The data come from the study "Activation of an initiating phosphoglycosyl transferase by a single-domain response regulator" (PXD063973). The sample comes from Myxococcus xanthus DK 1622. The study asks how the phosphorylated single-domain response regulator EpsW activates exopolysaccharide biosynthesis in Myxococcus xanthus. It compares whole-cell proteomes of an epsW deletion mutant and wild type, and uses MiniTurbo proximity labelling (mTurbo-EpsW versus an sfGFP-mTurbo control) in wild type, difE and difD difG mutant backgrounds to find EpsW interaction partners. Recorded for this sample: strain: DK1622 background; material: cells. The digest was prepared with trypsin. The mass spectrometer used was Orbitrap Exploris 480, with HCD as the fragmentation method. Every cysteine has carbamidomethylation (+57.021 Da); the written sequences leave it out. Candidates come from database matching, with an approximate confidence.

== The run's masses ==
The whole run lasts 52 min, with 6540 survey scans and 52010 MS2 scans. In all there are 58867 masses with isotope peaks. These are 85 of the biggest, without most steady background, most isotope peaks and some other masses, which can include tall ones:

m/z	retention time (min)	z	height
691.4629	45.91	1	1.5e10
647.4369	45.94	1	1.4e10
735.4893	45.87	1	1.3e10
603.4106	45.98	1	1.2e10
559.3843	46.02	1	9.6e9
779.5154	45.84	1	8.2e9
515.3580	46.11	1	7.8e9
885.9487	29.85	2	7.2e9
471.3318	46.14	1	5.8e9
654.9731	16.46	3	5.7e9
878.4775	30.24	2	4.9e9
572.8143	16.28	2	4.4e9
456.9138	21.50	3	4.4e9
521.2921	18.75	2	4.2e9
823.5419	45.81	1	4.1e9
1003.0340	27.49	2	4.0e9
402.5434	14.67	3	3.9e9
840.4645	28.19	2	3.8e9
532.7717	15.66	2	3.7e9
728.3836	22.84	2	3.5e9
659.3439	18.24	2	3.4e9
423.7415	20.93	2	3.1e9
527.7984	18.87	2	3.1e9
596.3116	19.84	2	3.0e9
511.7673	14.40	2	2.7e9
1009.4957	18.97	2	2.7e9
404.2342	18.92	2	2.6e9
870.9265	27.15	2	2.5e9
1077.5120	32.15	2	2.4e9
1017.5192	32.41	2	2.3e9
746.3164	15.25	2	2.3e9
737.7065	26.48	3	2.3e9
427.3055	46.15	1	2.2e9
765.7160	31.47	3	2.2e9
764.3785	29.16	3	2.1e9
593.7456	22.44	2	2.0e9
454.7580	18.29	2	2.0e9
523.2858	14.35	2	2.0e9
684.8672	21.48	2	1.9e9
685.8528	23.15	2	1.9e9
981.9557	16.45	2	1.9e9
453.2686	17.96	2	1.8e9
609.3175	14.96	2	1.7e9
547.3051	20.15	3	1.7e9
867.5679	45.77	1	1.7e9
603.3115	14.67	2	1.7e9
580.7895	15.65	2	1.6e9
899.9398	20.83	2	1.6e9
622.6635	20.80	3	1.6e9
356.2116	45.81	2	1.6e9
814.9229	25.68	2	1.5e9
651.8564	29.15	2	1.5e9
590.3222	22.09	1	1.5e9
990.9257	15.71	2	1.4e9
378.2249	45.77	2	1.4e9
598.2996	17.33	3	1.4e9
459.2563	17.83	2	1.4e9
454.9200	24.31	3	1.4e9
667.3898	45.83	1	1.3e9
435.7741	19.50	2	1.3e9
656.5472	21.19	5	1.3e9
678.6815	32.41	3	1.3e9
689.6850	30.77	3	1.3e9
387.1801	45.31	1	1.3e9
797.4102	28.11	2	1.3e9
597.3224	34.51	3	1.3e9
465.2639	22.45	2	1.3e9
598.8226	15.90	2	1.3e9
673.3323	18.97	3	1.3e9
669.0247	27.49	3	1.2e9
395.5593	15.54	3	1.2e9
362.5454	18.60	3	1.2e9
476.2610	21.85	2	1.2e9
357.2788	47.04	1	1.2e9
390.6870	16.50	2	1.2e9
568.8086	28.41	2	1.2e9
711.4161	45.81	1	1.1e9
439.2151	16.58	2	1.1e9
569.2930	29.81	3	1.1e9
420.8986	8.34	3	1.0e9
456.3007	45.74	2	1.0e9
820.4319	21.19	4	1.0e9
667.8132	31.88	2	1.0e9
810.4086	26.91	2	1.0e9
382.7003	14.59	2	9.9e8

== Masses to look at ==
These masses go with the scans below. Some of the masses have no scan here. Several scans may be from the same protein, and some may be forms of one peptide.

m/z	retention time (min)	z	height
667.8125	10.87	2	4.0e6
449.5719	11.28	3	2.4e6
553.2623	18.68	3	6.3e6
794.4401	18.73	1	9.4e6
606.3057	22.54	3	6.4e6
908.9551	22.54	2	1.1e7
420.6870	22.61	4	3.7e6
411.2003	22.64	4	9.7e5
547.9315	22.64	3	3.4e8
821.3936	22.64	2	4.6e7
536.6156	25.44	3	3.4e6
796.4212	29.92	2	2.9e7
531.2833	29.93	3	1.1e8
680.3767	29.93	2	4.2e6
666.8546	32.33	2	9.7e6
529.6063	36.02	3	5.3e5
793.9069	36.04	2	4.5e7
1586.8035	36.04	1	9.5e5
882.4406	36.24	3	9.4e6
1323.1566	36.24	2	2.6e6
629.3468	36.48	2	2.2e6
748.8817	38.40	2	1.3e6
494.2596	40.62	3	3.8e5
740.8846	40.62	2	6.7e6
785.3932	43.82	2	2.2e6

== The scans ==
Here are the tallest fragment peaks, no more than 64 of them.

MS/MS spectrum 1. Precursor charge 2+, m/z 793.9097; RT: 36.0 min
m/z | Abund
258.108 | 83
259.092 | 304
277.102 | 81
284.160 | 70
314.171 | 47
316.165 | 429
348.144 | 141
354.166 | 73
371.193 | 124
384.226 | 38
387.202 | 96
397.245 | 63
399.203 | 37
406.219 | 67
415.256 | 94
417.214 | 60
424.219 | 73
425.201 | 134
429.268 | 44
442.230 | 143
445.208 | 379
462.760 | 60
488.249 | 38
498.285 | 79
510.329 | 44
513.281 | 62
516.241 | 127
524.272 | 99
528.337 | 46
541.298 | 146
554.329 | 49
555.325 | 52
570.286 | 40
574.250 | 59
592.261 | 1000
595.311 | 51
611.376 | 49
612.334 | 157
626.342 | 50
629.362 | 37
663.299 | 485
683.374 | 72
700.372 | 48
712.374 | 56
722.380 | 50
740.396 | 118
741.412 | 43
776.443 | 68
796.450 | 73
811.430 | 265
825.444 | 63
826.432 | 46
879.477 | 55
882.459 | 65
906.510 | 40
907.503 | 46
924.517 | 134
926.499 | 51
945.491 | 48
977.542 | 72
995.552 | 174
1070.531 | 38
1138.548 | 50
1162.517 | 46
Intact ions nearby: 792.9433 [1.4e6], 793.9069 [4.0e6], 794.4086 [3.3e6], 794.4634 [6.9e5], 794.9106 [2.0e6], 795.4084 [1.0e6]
Marked peaks: {"b2+": 258.108, "y2-H2O+": 259.092, "y2+": 277.102, "int. ELA": 314.171, "int. APF": 316.165, "y3+": 348.144, "b3-NH3+": 354.166, "b3+": 371.193, "int. AQAI": 384.226, "int. APFA": 387.202, "b4-H2O+": 424.219, "b4-NH3+": 425.201, "b4+": 442.230, "int. PFAE": 445.208, "b5-NH3+": 524.272, "b5+": 541.298, "y5-H2O+": 574.250, "y5+": 592.261, "b6-NH3+": 595.311, "b6+": 612.334, "y6+": 663.299, "b7-H2O+": 722.380, "b7+": 740.396, "b8+": 811.430, "b9-H2O+": 906.510, "b9+": 924.517, "b10-H2O+": 977.542, "b10+": 995.552}
Plausible peptides: {"QELAVAQAIAPFAEE": "99%"}

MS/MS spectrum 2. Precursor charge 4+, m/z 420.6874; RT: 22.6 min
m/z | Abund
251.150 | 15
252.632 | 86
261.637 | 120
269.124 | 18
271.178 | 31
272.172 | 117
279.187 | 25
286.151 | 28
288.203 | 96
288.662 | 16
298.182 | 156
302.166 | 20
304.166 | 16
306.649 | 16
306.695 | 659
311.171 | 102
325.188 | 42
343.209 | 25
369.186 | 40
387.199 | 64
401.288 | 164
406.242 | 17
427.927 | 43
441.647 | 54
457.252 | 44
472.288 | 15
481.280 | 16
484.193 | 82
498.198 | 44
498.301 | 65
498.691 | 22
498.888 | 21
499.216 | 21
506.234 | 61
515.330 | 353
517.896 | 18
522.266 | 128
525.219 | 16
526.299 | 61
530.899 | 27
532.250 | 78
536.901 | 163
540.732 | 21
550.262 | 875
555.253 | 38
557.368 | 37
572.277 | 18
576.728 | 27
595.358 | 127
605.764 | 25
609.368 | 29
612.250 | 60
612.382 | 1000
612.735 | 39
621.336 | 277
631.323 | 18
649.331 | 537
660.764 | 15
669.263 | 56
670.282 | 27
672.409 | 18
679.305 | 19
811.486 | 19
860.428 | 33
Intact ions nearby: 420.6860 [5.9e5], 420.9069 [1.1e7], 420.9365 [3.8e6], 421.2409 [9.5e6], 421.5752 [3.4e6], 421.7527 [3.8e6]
Marked peaks: {"y2+": 272.172, "y3+": 343.209, "b9++": 441.647, "y4+": 457.252, "b10++": 498.198, "y13+++": 498.888, "y14+++": 517.896, "y15+++": 536.901, "y5-NH3+": 555.253, "y5+": 572.277, "y11++": 605.764, "b12++": 612.250, "b13-NH3++": 660.764, "b13++": 669.263, "y12++": 679.305}
Plausible peptides: {"AGGHFGEMGLIDNAPR + a calcium ion in place of two protons (+37.947 Da) (site open)": "40%"}

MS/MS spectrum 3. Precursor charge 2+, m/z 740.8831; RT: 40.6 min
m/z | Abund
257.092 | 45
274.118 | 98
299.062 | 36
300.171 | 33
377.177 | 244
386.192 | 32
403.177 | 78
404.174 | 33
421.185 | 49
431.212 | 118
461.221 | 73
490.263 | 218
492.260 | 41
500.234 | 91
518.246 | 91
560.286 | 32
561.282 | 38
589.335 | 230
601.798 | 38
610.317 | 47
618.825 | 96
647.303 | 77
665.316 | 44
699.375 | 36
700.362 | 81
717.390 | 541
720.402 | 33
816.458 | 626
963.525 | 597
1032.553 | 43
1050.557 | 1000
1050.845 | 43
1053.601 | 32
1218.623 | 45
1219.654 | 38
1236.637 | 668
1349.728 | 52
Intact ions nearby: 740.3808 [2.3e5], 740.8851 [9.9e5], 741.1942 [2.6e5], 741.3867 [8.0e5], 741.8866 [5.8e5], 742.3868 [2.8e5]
Marked peaks: {"int. WS": 274.118, "int. LW": 300.171, "y3+": 377.177, "int. WSF-H2O": 403.177, "int. WSF": 421.185, "b3+": 431.212, "y4+": 490.263, "b4-H2O+": 500.234, "b4+": 518.246, "y5+": 589.335, "y10-NH3++": 610.317, "y10++": 618.825, "b5-H2O+": 647.303, "b5+": 665.316, "y6-H2O+": 699.375, "y6-NH3+": 700.362, "y6+": 717.390, "y7+": 816.458, "y8+": 963.525, "y9-H2O+": 1032.553, "y9+": 1050.557, "y10-H2O+": 1218.623, "y10+": 1236.637, "y11+": 1349.728}
Plausible peptides: {"MLWSFVQVLSDR": "99%"}

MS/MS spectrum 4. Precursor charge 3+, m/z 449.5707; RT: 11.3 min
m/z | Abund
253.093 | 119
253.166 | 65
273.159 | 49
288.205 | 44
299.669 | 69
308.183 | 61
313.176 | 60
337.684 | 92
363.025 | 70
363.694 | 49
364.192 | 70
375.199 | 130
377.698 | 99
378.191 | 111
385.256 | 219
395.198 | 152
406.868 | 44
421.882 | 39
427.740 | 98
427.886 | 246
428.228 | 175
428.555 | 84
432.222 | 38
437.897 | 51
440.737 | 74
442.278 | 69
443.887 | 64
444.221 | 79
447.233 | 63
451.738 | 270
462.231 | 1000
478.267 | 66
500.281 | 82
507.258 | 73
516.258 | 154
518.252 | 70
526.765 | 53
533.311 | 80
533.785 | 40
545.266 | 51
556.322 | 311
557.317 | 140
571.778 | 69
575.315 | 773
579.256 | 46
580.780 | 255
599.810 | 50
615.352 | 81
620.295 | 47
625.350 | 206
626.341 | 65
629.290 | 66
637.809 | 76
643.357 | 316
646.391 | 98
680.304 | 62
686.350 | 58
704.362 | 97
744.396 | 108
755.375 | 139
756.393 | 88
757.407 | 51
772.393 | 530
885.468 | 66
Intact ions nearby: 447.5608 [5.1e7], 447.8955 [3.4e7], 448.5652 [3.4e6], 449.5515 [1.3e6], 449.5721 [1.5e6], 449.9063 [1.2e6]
Marked peaks: {"b2-NH3+": 253.166, "b6-H2O++": 313.176, "y3+": 375.199, "b7-H2O++": 377.698, "b7-NH3++": 378.191, "b4+": 442.278, "y4-H2O+": 444.221, "y4+": 462.231, "b5+": 556.322, "y5+": 575.315, "b6-H2O+": 625.350, "b6+": 643.357, "y6-H2O+": 686.350, "y6+": 704.362, "a7+": 744.396, "b7-NH3+": 755.375, "b7+": 772.393, "b8+": 885.468}
Plausible peptides: {"LRATNSELSEAR": "99%"}

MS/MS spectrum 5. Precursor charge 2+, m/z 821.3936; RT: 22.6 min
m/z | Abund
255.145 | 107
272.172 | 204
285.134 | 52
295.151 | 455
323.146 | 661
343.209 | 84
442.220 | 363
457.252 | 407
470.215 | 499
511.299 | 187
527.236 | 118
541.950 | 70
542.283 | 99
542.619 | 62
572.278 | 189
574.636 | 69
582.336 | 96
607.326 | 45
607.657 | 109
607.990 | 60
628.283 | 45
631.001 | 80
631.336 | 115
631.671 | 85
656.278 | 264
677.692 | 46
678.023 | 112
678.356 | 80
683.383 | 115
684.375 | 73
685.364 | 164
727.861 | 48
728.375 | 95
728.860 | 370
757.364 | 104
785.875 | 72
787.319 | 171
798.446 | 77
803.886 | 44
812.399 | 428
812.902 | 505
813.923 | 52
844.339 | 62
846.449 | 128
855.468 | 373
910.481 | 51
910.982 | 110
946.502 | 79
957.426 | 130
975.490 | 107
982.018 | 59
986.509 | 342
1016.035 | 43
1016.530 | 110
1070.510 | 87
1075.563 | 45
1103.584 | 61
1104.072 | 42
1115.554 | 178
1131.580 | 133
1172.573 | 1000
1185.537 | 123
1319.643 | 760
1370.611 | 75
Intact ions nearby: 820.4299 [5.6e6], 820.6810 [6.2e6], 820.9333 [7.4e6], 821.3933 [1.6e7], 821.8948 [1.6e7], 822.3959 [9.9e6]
Marked peaks: {"y2-NH3+": 255.145, "y2+": 272.172, "int. HF": 285.134, "a4+": 295.151, "b4+": 323.146, "y3+": 343.209, "a5+": 442.220, "y4+": 457.252, "b5+": 470.215, "b6+": 527.236, "y5+": 572.278, "a7+": 628.283, "b7+": 656.278, "y6+": 685.364, "y13++": 728.860, "y14++": 757.364, "y15++": 785.875, "b8+": 787.319, "y7+": 798.446, "b9+": 844.339, "y8+": 855.468, "b10+": 957.426, "y9+": 986.509, "b11+": 1070.510, "y10+": 1115.554, "y11+": 1172.573, "b12+": 1185.537, "y12+": 1319.643, "b14+": 1370.611}
Plausible peptides: {"AGGHFGEMGLIDNAPR": "99%"}
Probably co-isolated: RGQGPETTIVHHAAPAPVAASVGVEYTAPAAPR, charge 4, m/z 820.43; its peaks: y5+ 511.299, y6+ 582.336, y7+ 683.383, y8+ 846.449, y9+ 975.490, y11+ 1131.580

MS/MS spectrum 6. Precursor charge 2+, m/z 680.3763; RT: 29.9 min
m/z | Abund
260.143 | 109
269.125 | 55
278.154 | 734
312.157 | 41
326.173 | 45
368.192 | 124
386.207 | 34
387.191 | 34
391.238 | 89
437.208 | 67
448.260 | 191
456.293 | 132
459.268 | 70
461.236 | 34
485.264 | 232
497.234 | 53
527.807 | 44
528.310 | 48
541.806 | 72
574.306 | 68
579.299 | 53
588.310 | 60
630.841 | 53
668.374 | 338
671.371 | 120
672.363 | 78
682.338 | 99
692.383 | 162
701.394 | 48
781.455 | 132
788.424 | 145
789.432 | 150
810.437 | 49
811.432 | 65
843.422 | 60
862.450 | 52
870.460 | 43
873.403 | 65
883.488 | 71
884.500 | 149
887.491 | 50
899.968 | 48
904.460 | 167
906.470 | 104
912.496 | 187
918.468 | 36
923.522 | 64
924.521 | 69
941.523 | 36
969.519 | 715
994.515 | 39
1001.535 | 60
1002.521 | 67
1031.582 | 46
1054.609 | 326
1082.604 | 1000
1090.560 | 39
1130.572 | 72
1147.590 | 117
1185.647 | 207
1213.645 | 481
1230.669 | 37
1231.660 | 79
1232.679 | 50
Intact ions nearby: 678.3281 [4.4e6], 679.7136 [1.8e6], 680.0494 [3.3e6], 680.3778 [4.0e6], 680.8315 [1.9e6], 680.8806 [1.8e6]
Marked peaks: {"y2-H2O+": 260.143, "y2+": 278.154, "b6-NH3++": 326.173, "y3+": 391.238, "y4+": 448.260, "b4+": 456.293, "b9++": 485.264, "b10++": 541.806, "y10++": 574.306, "y5+": 579.299, "y11++": 630.841, "b6+": 668.374, "precursor-H2O++": 671.371, "y6+": 692.383, "b7+": 781.455, "a8+": 884.500, "y8+": 904.460, "b8+": 912.496, "a9+": 941.523, "b9+": 969.519, "a10+": 1054.609, "b10+": 1082.604, "y10-NH3+": 1130.572, "y10+": 1147.590, "a11+": 1185.647, "b11+": 1213.645}
Plausible peptides: {"VISRPDLMGLMK": "99%"}

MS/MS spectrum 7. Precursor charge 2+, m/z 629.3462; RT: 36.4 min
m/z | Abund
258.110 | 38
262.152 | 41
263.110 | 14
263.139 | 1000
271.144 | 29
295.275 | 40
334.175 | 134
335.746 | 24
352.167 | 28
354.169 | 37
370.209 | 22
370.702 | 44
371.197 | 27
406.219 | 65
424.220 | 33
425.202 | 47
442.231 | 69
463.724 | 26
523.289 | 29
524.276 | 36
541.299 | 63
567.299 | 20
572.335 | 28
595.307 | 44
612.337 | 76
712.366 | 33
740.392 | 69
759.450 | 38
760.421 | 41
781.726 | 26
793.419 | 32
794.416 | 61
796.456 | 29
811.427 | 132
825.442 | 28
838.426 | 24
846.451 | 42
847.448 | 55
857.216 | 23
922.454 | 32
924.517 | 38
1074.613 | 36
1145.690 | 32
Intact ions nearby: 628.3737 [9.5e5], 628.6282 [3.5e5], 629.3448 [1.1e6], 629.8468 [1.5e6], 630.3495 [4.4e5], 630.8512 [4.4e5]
Against scan 1, the neutral mass is about 329.13 Da lighter. Recurring here: that scan's b2+, b3+, b4+, b5+, b6+, b7+, b8+ and b9+. Shifted by that mass: scan 1's y5+ to 263.139 (y2+ here), y6+ to 334.175 (y3+ here).
Marked peaks: {"b2+": 258.110, "y2+": 263.139, "y3+": 334.175, "b3-NH3+": 354.169, "int. AVAQ": 370.209, "b3+": 371.197, "b4-H2O+": 424.220, "b4-NH3+": 425.202, "b4+": 442.231, "b5-H2O+": 523.289, "b5-NH3+": 524.276, "b5+": 541.299, "b6-NH3+": 595.307, "b6+": 612.337, "b7+": 740.392, "b8-H2O+": 793.419, "b8-NH3+": 794.416, "b8+": 811.427, "b9+": 924.517, "b11-H2O+": 1074.613}
Plausible peptides: {"QELAVAQAIAPF": "99%"}

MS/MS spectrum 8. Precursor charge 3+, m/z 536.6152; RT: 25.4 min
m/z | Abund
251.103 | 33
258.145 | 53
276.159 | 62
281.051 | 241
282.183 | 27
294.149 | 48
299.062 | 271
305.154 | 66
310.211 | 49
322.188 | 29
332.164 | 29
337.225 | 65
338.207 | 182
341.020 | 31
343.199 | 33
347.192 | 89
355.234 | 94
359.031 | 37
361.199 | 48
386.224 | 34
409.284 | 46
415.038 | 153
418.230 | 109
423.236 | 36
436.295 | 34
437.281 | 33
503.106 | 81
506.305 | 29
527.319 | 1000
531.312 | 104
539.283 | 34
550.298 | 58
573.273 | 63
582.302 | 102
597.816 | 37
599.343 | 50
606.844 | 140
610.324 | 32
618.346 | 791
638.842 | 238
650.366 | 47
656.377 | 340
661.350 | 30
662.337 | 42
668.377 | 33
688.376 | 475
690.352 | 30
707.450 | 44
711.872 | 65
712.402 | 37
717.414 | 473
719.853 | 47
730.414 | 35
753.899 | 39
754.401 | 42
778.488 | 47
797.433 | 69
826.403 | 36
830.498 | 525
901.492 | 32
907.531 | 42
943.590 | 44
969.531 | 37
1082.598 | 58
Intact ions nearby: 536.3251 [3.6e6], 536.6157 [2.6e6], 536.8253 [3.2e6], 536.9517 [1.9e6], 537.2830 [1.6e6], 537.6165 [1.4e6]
Marked peaks: {"y2+": 294.149, "b3+": 332.164, "y10-CH4SO++": 550.298, "y10++": 582.302, "y11-CH4SO++": 606.844, "y11++": 638.842, "b6+": 688.376, "y13++": 753.899, "y13++ isotope": 754.401}
Plausible peptides: {"TMVISRPDLMGLM[Oxidation]K": "75%", "TMVISRPDLM[Oxidation]GLMK": "10%"}
Probably co-isolated: QLLVSLAAEK, charge 2, m/z 536.33; its peaks: y2+ 276.159, y3+ 347.192, b3+ 355.234, y4+ 418.230, y5+ 531.312, y6+ 618.346, y7+ 717.414, y8+ 830.498, y9+ 943.590

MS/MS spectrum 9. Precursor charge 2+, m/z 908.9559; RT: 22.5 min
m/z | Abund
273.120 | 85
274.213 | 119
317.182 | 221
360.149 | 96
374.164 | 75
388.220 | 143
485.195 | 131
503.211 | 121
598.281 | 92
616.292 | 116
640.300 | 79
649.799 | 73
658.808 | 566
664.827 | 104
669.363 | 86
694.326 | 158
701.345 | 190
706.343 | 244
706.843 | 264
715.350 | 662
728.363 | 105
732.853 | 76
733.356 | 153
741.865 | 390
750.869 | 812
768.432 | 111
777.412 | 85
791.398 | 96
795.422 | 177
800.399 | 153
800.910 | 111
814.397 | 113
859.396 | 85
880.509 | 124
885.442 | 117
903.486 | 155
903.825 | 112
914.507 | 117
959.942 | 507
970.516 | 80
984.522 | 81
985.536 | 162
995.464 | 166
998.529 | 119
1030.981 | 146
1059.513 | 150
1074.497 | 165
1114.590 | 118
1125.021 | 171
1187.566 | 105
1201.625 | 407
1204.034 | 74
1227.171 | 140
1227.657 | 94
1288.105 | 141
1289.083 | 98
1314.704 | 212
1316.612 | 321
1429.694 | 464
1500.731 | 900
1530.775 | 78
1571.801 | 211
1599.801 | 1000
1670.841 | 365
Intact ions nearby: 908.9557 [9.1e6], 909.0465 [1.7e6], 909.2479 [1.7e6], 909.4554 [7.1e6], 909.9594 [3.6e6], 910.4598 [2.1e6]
Marked peaks: {"y3+": 317.182, "b4+": 374.164, "y4+": 388.220, "b5-H2O+": 485.195, "b5+": 503.211, "b6-H2O+": 598.281, "b6+": 616.292, "b12-H2O++": 649.799, "b12++": 658.808, "b13-H2O++": 706.343, "b13-NH3++": 706.843, "b13++": 715.350, "b14-H2O++": 741.865, "b14++": 750.869, "b15-H2O++": 791.398, "b15++": 800.399, "y15-NH3++": 814.397, "y8+": 914.507, "y9+": 985.536, "b10+": 1059.513, "y10+": 1114.590, "b11+": 1187.566, "y11+": 1201.625, "y12+": 1314.704, "b12+": 1316.612, "b13+": 1429.694, "b14+": 1500.731, "y14+": 1530.775, "a15+": 1571.801, "b15+": 1599.801, "b16+": 1670.841}
Plausible peptides: {"ATNSELSEARQELAVAQ": "99%"}

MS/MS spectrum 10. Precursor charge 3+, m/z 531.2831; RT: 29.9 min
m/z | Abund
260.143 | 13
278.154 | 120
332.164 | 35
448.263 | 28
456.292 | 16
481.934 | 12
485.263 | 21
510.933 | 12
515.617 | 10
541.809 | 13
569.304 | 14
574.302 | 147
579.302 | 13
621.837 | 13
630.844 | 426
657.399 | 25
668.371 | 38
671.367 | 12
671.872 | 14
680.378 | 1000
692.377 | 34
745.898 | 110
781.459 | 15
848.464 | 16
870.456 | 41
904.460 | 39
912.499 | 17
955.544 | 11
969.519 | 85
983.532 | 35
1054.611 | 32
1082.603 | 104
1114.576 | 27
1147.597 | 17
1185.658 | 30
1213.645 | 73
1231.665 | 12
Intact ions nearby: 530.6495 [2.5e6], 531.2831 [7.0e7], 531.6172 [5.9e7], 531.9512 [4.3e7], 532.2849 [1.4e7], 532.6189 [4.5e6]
Compared with scan 6, this peptide measures about 232.09 Da heavier. The two peak together, so the shorter may have broken off the longer in the ion source. Recurring here: that scan's y2+, y4+, y5+, y8+, y10+, y10++ and y11++.
Marked peaks: {"y2-H2O+": 260.143, "y2+": 278.154, "b3+": 332.164, "y4+": 448.263, "int. VISR": 456.292, "y10++": 574.302, "y5+": 579.302, "y11-H2O++": 621.837, "y11++": 630.844, "y12-NH3++": 671.872, "y12++": 680.378, "y13++": 745.898, "y8+": 904.460, "y10+": 1147.597}
Plausible peptides: {"TMVISRPDLMGLMK": "99%"}

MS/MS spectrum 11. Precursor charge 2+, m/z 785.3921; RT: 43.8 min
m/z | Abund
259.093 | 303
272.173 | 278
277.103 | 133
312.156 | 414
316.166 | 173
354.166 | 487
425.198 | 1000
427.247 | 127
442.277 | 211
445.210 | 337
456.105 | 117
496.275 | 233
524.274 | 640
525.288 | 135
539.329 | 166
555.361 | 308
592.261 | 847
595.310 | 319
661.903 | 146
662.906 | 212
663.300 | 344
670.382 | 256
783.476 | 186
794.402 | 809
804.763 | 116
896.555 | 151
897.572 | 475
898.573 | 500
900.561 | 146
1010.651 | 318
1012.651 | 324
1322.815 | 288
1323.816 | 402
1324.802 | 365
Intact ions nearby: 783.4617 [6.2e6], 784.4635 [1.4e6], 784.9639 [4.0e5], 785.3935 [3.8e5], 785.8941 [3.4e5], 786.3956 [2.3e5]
Compared with scan 1, this peptide measures about 17.04 Da lighter. Shared peaks include that scan's y2+, y5+ and y6+. Moved by the same mass: that scan's b3+ to 354.166, b4+ to 425.198, b5+ to 524.274, b6+ to 595.310, b8+ to 794.402.
Marked peaks: {"y2-H2O+": 259.093, "y2+": 277.103, "int. APF": 316.166, "b3+": 354.166, "b4+": 425.198, "int. PFAE": 445.210, "a5+": 496.275, "b5+": 524.274, "y5+": 592.261, "b6+": 595.310, "y6+": 663.300, "b8+": 794.402}
Plausible peptides: {"[Gln->pyro-Glu]-QELAVAQAIAPFAEE": "99%"}

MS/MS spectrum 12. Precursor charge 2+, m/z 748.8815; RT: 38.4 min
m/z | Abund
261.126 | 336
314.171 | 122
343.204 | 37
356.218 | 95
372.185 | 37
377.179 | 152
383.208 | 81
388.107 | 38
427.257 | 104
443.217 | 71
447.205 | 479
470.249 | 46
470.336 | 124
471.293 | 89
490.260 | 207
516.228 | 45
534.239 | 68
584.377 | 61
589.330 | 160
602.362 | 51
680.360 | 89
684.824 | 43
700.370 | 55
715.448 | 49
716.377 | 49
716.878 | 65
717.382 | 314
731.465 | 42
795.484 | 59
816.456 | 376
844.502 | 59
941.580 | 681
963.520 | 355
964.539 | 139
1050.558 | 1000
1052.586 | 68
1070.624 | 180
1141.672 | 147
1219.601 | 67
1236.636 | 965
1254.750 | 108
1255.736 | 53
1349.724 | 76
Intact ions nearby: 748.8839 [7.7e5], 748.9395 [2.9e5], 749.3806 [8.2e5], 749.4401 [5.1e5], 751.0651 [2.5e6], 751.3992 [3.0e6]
Against scan 3, this peptide measures about 16.00 Da heavier. Recurring here: that scan's y4+, y5+, y6+, y7+, y8+, y9+, y10+ and y11+. Shifted by that mass: that scan's b3+ to 447.205, b4+ to 534.239.
Marked peaks: {"b2+": 261.126, "y3+": 377.179, "b3-CH4SO+": 383.208, "b3+": 447.205, "y4+": 490.260, "b4-H2O+": 516.228, "b4+": 534.239, "y5+": 589.330, "y6-NH3+": 700.370, "b6-CH4SO+": 716.377, "precursor-CH4SO++": 716.878, "y6+": 717.382, "y7+": 816.456, "y8+": 963.520, "y9+": 1050.558, "y10-NH3+": 1219.601, "y10+": 1236.636, "y11+": 1349.724}
Plausible peptides: {"M[Oxidation]LWSFVQVLSDR": "99%"}
Probably co-isolated: LELAEPLFNPLLK, charge 2, m/z 748.94; its peaks: b3+ 356.218, b4+ 427.257, y4+ 470.336, y5+ 584.377, y8+ 941.580, y9+ 1070.624, y11+ 1254.750

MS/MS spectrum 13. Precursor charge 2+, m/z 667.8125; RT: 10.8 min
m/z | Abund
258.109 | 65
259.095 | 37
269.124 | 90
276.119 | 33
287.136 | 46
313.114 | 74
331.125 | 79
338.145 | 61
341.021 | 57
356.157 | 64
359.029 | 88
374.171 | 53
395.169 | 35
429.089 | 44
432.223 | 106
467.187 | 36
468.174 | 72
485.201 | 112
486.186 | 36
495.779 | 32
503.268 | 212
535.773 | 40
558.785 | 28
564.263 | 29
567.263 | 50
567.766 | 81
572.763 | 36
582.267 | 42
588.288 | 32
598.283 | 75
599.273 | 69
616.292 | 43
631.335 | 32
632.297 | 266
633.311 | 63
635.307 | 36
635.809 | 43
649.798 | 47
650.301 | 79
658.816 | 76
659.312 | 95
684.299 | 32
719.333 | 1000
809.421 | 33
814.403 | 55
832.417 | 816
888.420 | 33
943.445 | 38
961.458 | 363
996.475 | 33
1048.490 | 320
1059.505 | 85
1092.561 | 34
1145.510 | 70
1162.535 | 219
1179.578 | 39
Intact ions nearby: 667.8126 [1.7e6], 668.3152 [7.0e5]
Compared with scan 9, the neutral mass is about 482.29 Da lighter. Recurring here: that scan's b4+, b6+ and b10+. Moved by the same mass: that scan's y8+ to 432.223 (y3+ here), y10+ to 632.297 (y5+ here), y11+ to 719.333 (y6+ here), y12+ to 832.417 (y7+ here), y14+ to 1048.490 (y9+ here).
Marked peaks: {"y2-H2O+": 258.109, "y2-NH3+": 259.095, "b3-H2O+": 269.124, "y2+": 276.119, "b3+": 287.136, "int. NSE-H2O": 313.114, "int. NSE": 331.125, "b4-H2O+": 356.157, "b4+": 374.171, "y3+": 432.223, "b5-H2O+": 485.201, "b5-NH3+": 486.186, "y10-H2O++": 572.763, "b6-H2O+": 598.283, "b6-NH3+": 599.273, "b6+": 616.292, "y5+": 632.297, "precursor-H2O++": 658.816, "precursor-H2O++ isotope": 659.312, "y6+": 719.333, "y7-H2O+": 814.403, "y7+": 832.417, "y8-H2O+": 943.445, "y8+": 961.458, "y9+": 1048.490, "b10+": 1059.505, "y10-NH3+": 1145.510, "y10+": 1162.535}
Plausible peptides: {"ATNSELSEARQE": "99%"}

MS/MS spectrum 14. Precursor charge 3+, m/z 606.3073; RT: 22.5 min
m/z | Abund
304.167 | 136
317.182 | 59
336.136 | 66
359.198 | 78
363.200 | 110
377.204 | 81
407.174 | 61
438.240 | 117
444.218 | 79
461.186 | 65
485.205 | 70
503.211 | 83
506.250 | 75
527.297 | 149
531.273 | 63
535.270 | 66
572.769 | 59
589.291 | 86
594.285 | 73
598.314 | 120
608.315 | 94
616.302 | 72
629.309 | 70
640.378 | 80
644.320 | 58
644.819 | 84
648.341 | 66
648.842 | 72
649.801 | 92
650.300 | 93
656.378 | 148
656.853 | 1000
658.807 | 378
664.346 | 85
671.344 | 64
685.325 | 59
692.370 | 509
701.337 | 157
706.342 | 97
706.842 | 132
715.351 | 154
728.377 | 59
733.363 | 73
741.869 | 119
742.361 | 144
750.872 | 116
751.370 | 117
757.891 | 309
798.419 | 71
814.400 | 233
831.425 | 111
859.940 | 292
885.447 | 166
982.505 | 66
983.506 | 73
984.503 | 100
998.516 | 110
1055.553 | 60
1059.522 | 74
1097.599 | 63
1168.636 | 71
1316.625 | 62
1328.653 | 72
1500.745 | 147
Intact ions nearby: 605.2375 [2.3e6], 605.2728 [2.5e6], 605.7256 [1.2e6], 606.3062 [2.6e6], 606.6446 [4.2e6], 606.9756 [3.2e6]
The same neutral mass as scan 9, at another charge and at about the same time. Shared peaks include that scan's b6+, b10+, b12+, b12++, b13++, b14+, b14++ and y3+.
Marked peaks: {"y3+": 317.182, "b5-H2O+": 485.205, "b5+": 503.211, "int. RQEL": 527.297, "b11++": 594.285, "b6+": 616.302, "y12-H2O++": 648.842, "b12-H2O++": 649.801, "b12-NH3++": 650.300, "b12++": 658.807, "b7-H2O+": 685.325, "b13-H2O++": 706.342, "b13-NH3++": 706.842, "b13++": 715.351, "b14-H2O++": 741.869, "b14-NH3++": 742.361, "b14++": 750.872, "b14++ isotope": 751.370, "y15-NH3++": 814.400, "b10+": 1059.522, "b12+": 1316.625, "b14+": 1500.745}
Plausible peptides: {"ATNSELSEARQELAVAQ": "80%"}

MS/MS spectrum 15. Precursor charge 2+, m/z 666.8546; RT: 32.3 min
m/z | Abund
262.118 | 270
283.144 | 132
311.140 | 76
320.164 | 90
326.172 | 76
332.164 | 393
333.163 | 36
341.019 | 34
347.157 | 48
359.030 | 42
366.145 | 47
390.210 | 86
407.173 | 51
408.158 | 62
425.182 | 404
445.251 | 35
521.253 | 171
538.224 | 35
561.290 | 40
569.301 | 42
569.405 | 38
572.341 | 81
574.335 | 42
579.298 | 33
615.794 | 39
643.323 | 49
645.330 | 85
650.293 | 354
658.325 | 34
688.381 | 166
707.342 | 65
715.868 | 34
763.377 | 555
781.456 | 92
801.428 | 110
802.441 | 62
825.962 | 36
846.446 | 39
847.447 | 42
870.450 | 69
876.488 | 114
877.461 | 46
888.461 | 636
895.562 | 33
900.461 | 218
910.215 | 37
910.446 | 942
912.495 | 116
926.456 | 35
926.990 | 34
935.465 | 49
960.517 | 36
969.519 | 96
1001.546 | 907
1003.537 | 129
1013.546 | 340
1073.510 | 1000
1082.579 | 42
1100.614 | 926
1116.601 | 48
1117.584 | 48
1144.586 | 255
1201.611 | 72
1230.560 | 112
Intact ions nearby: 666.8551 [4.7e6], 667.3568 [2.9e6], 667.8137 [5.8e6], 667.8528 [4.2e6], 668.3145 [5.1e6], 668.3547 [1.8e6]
Against scan 10, this peptide measures about 259.13 Da lighter. Recurring here: scan 10's b3+. Shifted by that mass: scan 10's y5+ to 320.164 (y3+ here), y8+ to 645.330 (y6+ here), y10+ to 888.461 (y8+ here).
Marked peaks: {"y3+": 320.164, "int. PDL": 326.172, "b3+": 332.164, "b4+": 445.251, "y6+": 645.330, "b6+": 688.381, "y7+": 801.428, "y8-H2O+": 870.450, "y8+": 888.461, "b8+": 900.461, "y9+": 1001.546, "b9+": 1013.546, "y10+": 1100.614, "b10+": 1144.586, "b11+": 1201.611}
Plausible peptides: {"TMVISRPDLMGL": "99%"}

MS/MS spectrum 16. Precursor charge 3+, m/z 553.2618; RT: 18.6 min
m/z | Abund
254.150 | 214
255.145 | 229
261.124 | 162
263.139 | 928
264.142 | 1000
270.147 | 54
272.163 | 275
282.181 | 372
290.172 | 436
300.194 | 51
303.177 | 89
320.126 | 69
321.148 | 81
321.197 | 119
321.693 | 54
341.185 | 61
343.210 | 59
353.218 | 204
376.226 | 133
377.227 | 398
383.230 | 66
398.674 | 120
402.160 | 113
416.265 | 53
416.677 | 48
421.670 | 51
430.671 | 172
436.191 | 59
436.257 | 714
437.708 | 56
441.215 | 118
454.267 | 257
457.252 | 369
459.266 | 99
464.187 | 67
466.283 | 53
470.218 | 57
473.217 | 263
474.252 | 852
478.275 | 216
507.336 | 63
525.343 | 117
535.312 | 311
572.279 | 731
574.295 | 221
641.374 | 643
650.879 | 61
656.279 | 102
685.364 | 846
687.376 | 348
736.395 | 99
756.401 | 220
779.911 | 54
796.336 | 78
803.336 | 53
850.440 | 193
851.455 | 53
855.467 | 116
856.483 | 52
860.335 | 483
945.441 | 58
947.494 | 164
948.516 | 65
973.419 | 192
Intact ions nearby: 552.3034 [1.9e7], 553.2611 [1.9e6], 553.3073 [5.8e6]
Compared with scan 5, the neutral mass is about 15.99 Da heavier. Recurring here: that scan's b5+, b7+, y3+, y4+, y5+, y6+ and y8+. Shifted by that mass: that scan's b9+ to 860.335, b10+ to 973.419.
Marked peaks: {"y2-NH3+": 255.145, "y3+": 343.210, "b8++": 402.160, "b9-H2O++": 421.670, "b9++": 430.671, "y4+": 457.252, "b5+": 470.218, "y5+": 572.279, "b7+": 656.279, "y6+": 685.364, "b9-CH4SO+": 796.336, "y8+": 855.467, "b9+": 860.335, "b10+": 973.419}
Plausible peptides: {"AGGHFGEM[Oxidation]GLIDNAPR": "99%"}

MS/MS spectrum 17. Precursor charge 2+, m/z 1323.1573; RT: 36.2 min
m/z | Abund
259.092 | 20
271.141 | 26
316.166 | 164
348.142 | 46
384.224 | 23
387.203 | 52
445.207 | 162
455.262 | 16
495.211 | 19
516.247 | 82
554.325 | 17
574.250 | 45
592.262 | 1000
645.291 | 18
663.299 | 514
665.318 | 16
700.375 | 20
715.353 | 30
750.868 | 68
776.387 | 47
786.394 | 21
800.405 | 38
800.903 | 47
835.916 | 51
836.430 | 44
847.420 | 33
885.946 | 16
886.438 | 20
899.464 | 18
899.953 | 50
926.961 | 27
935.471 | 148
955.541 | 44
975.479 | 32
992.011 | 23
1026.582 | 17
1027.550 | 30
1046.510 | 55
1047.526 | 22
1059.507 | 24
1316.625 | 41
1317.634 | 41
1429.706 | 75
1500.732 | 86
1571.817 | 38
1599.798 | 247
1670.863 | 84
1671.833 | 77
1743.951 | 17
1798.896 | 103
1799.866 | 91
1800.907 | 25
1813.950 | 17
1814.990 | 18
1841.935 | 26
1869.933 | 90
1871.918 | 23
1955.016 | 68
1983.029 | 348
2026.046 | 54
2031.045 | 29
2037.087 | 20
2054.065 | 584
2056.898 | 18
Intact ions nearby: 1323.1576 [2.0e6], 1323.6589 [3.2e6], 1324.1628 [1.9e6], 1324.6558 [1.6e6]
Relative to scan 9, this peptide measures about 828.40 Da heavier. The peaks in common include that scan's b10+, b13+, b13++, b14+, b14++, b15+ and b15++. Moved by the same mass: scan 9's y9+ to 1813.950 (y17+ here).
Marked peaks: {"y2-H2O+": 259.092, "int. AQA": 271.141, "int. APF": 316.166, "y3+": 348.142, "int. AQAI": 384.224, "int. APFA": 387.203, "int. PFAE": 445.207, "y4+": 495.211, "y5-H2O+": 574.250, "y5+": 592.262, "y6-H2O+": 645.291, "y6+": 663.299, "b13++": 715.353, "b14++": 750.868, "y7+": 776.387, "b15++": 800.405, "b15++ isotope": 800.903, "b16++": 835.916, "y8+": 847.420, "b17++": 899.953, "b18-NH3++": 926.961, "b18++": 935.471, "y9+": 975.479, "b19++": 992.011, "y10+": 1046.510, "b10+": 1059.507, "b13+": 1429.706, "b14+": 1500.732, "b15+": 1599.798, "b17+": 1798.896, "y17+": 1813.950, "a18+": 1841.935, "b18+": 1869.933, "a19+": 1955.016, "b19+": 1983.029, "b20+": 2054.065}
Plausible peptides: {"ATNSELSEARQELAVAQAIAPFAEE": "99%"}

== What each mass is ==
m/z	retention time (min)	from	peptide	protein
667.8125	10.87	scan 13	ATNSELSEARQE	Protein phosphatase/cyclic nucleotide-binding domain protein (Q1D452)
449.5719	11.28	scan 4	LRATNSELSEAR	Protein phosphatase/cyclic nucleotide-binding domain protein (Q1D452)
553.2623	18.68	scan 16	AGGHFGEM[Oxidation]GLIDNAPR	Protein phosphatase/cyclic nucleotide-binding domain protein (Q1D452)
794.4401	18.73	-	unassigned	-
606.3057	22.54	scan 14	ATNSELSEARQELAVAQ (uncertain)	Protein phosphatase/cyclic nucleotide-binding domain protein (Q1D452), if the peptide is right
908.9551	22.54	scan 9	ATNSELSEARQELAVAQ	Protein phosphatase/cyclic nucleotide-binding domain protein (Q1D452)
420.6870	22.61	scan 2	AGGHFGEMGLIDNAPR plus a calcium ion in place of two protons (+37.947 Da), site not determined (only a guess)	Protein phosphatase/cyclic nucleotide-binding domain protein (Q1D452), if the peptide is right
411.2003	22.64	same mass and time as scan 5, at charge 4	AGGHFGEMGLIDNAPR	Protein phosphatase/cyclic nucleotide-binding domain protein (Q1D452)
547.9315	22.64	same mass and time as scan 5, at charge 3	AGGHFGEMGLIDNAPR	Protein phosphatase/cyclic nucleotide-binding domain protein (Q1D452)
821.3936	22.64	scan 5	AGGHFGEMGLIDNAPR	Protein phosphatase/cyclic nucleotide-binding domain protein (Q1D452)
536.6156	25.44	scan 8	TMVISRPDLMGLM[Oxidation]K (site uncertain)	Protein phosphatase/cyclic nucleotide-binding domain protein (Q1D452)
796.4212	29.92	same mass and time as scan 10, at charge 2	TMVISRPDLMGLMK	Protein phosphatase/cyclic nucleotide-binding domain protein (Q1D452)
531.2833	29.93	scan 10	TMVISRPDLMGLMK	Protein phosphatase/cyclic nucleotide-binding domain protein (Q1D452)
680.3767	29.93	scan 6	VISRPDLMGLMK	Protein phosphatase/cyclic nucleotide-binding domain protein (Q1D452)
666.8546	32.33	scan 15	TMVISRPDLMGL	Protein phosphatase/cyclic nucleotide-binding domain protein (Q1D452)
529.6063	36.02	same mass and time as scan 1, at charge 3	QELAVAQAIAPFAEE	Protein phosphatase/cyclic nucleotide-binding domain protein (Q1D452)
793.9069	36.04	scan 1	QELAVAQAIAPFAEE	Protein phosphatase/cyclic nucleotide-binding domain protein (Q1D452)
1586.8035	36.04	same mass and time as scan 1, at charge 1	QELAVAQAIAPFAEE	Protein phosphatase/cyclic nucleotide-binding domain protein (Q1D452)
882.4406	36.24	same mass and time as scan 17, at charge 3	ATNSELSEARQELAVAQAIAPFAEE	Protein phosphatase/cyclic nucleotide-binding domain protein (Q1D452)
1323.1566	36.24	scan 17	ATNSELSEARQELAVAQAIAPFAEE	Protein phosphatase/cyclic nucleotide-binding domain protein (Q1D452)
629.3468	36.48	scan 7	QELAVAQAIAPF	Protein phosphatase/cyclic nucleotide-binding domain protein (Q1D452)
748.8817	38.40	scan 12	M[Oxidation]LWSFVQVLSDR	Protein phosphatase/cyclic nucleotide-binding domain protein (Q1D452)
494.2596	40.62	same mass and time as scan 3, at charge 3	MLWSFVQVLSDR	Protein phosphatase/cyclic nucleotide-binding domain protein (Q1D452)
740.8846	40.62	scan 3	MLWSFVQVLSDR	Protein phosphatase/cyclic nucleotide-binding domain protein (Q1D452)
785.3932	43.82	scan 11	[Gln->pyro-Glu]-QELAVAQAIAPFAEE	Protein phosphatase/cyclic nucleotide-binding domain protein (Q1D452)

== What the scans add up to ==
- Scans 1, 3, 4, 5, 6, 7, 8, 9, 10, 11, 12, 13, 15, 16 and 17: 11 peptides of Protein phosphatase/cyclic nucleotide-binding domain protein (MXAN_4398, Q1D452). These scans cover residues 337-352, 364-377 and 386-424 of its 424 residues. Scans 2 and 14 may belong here too.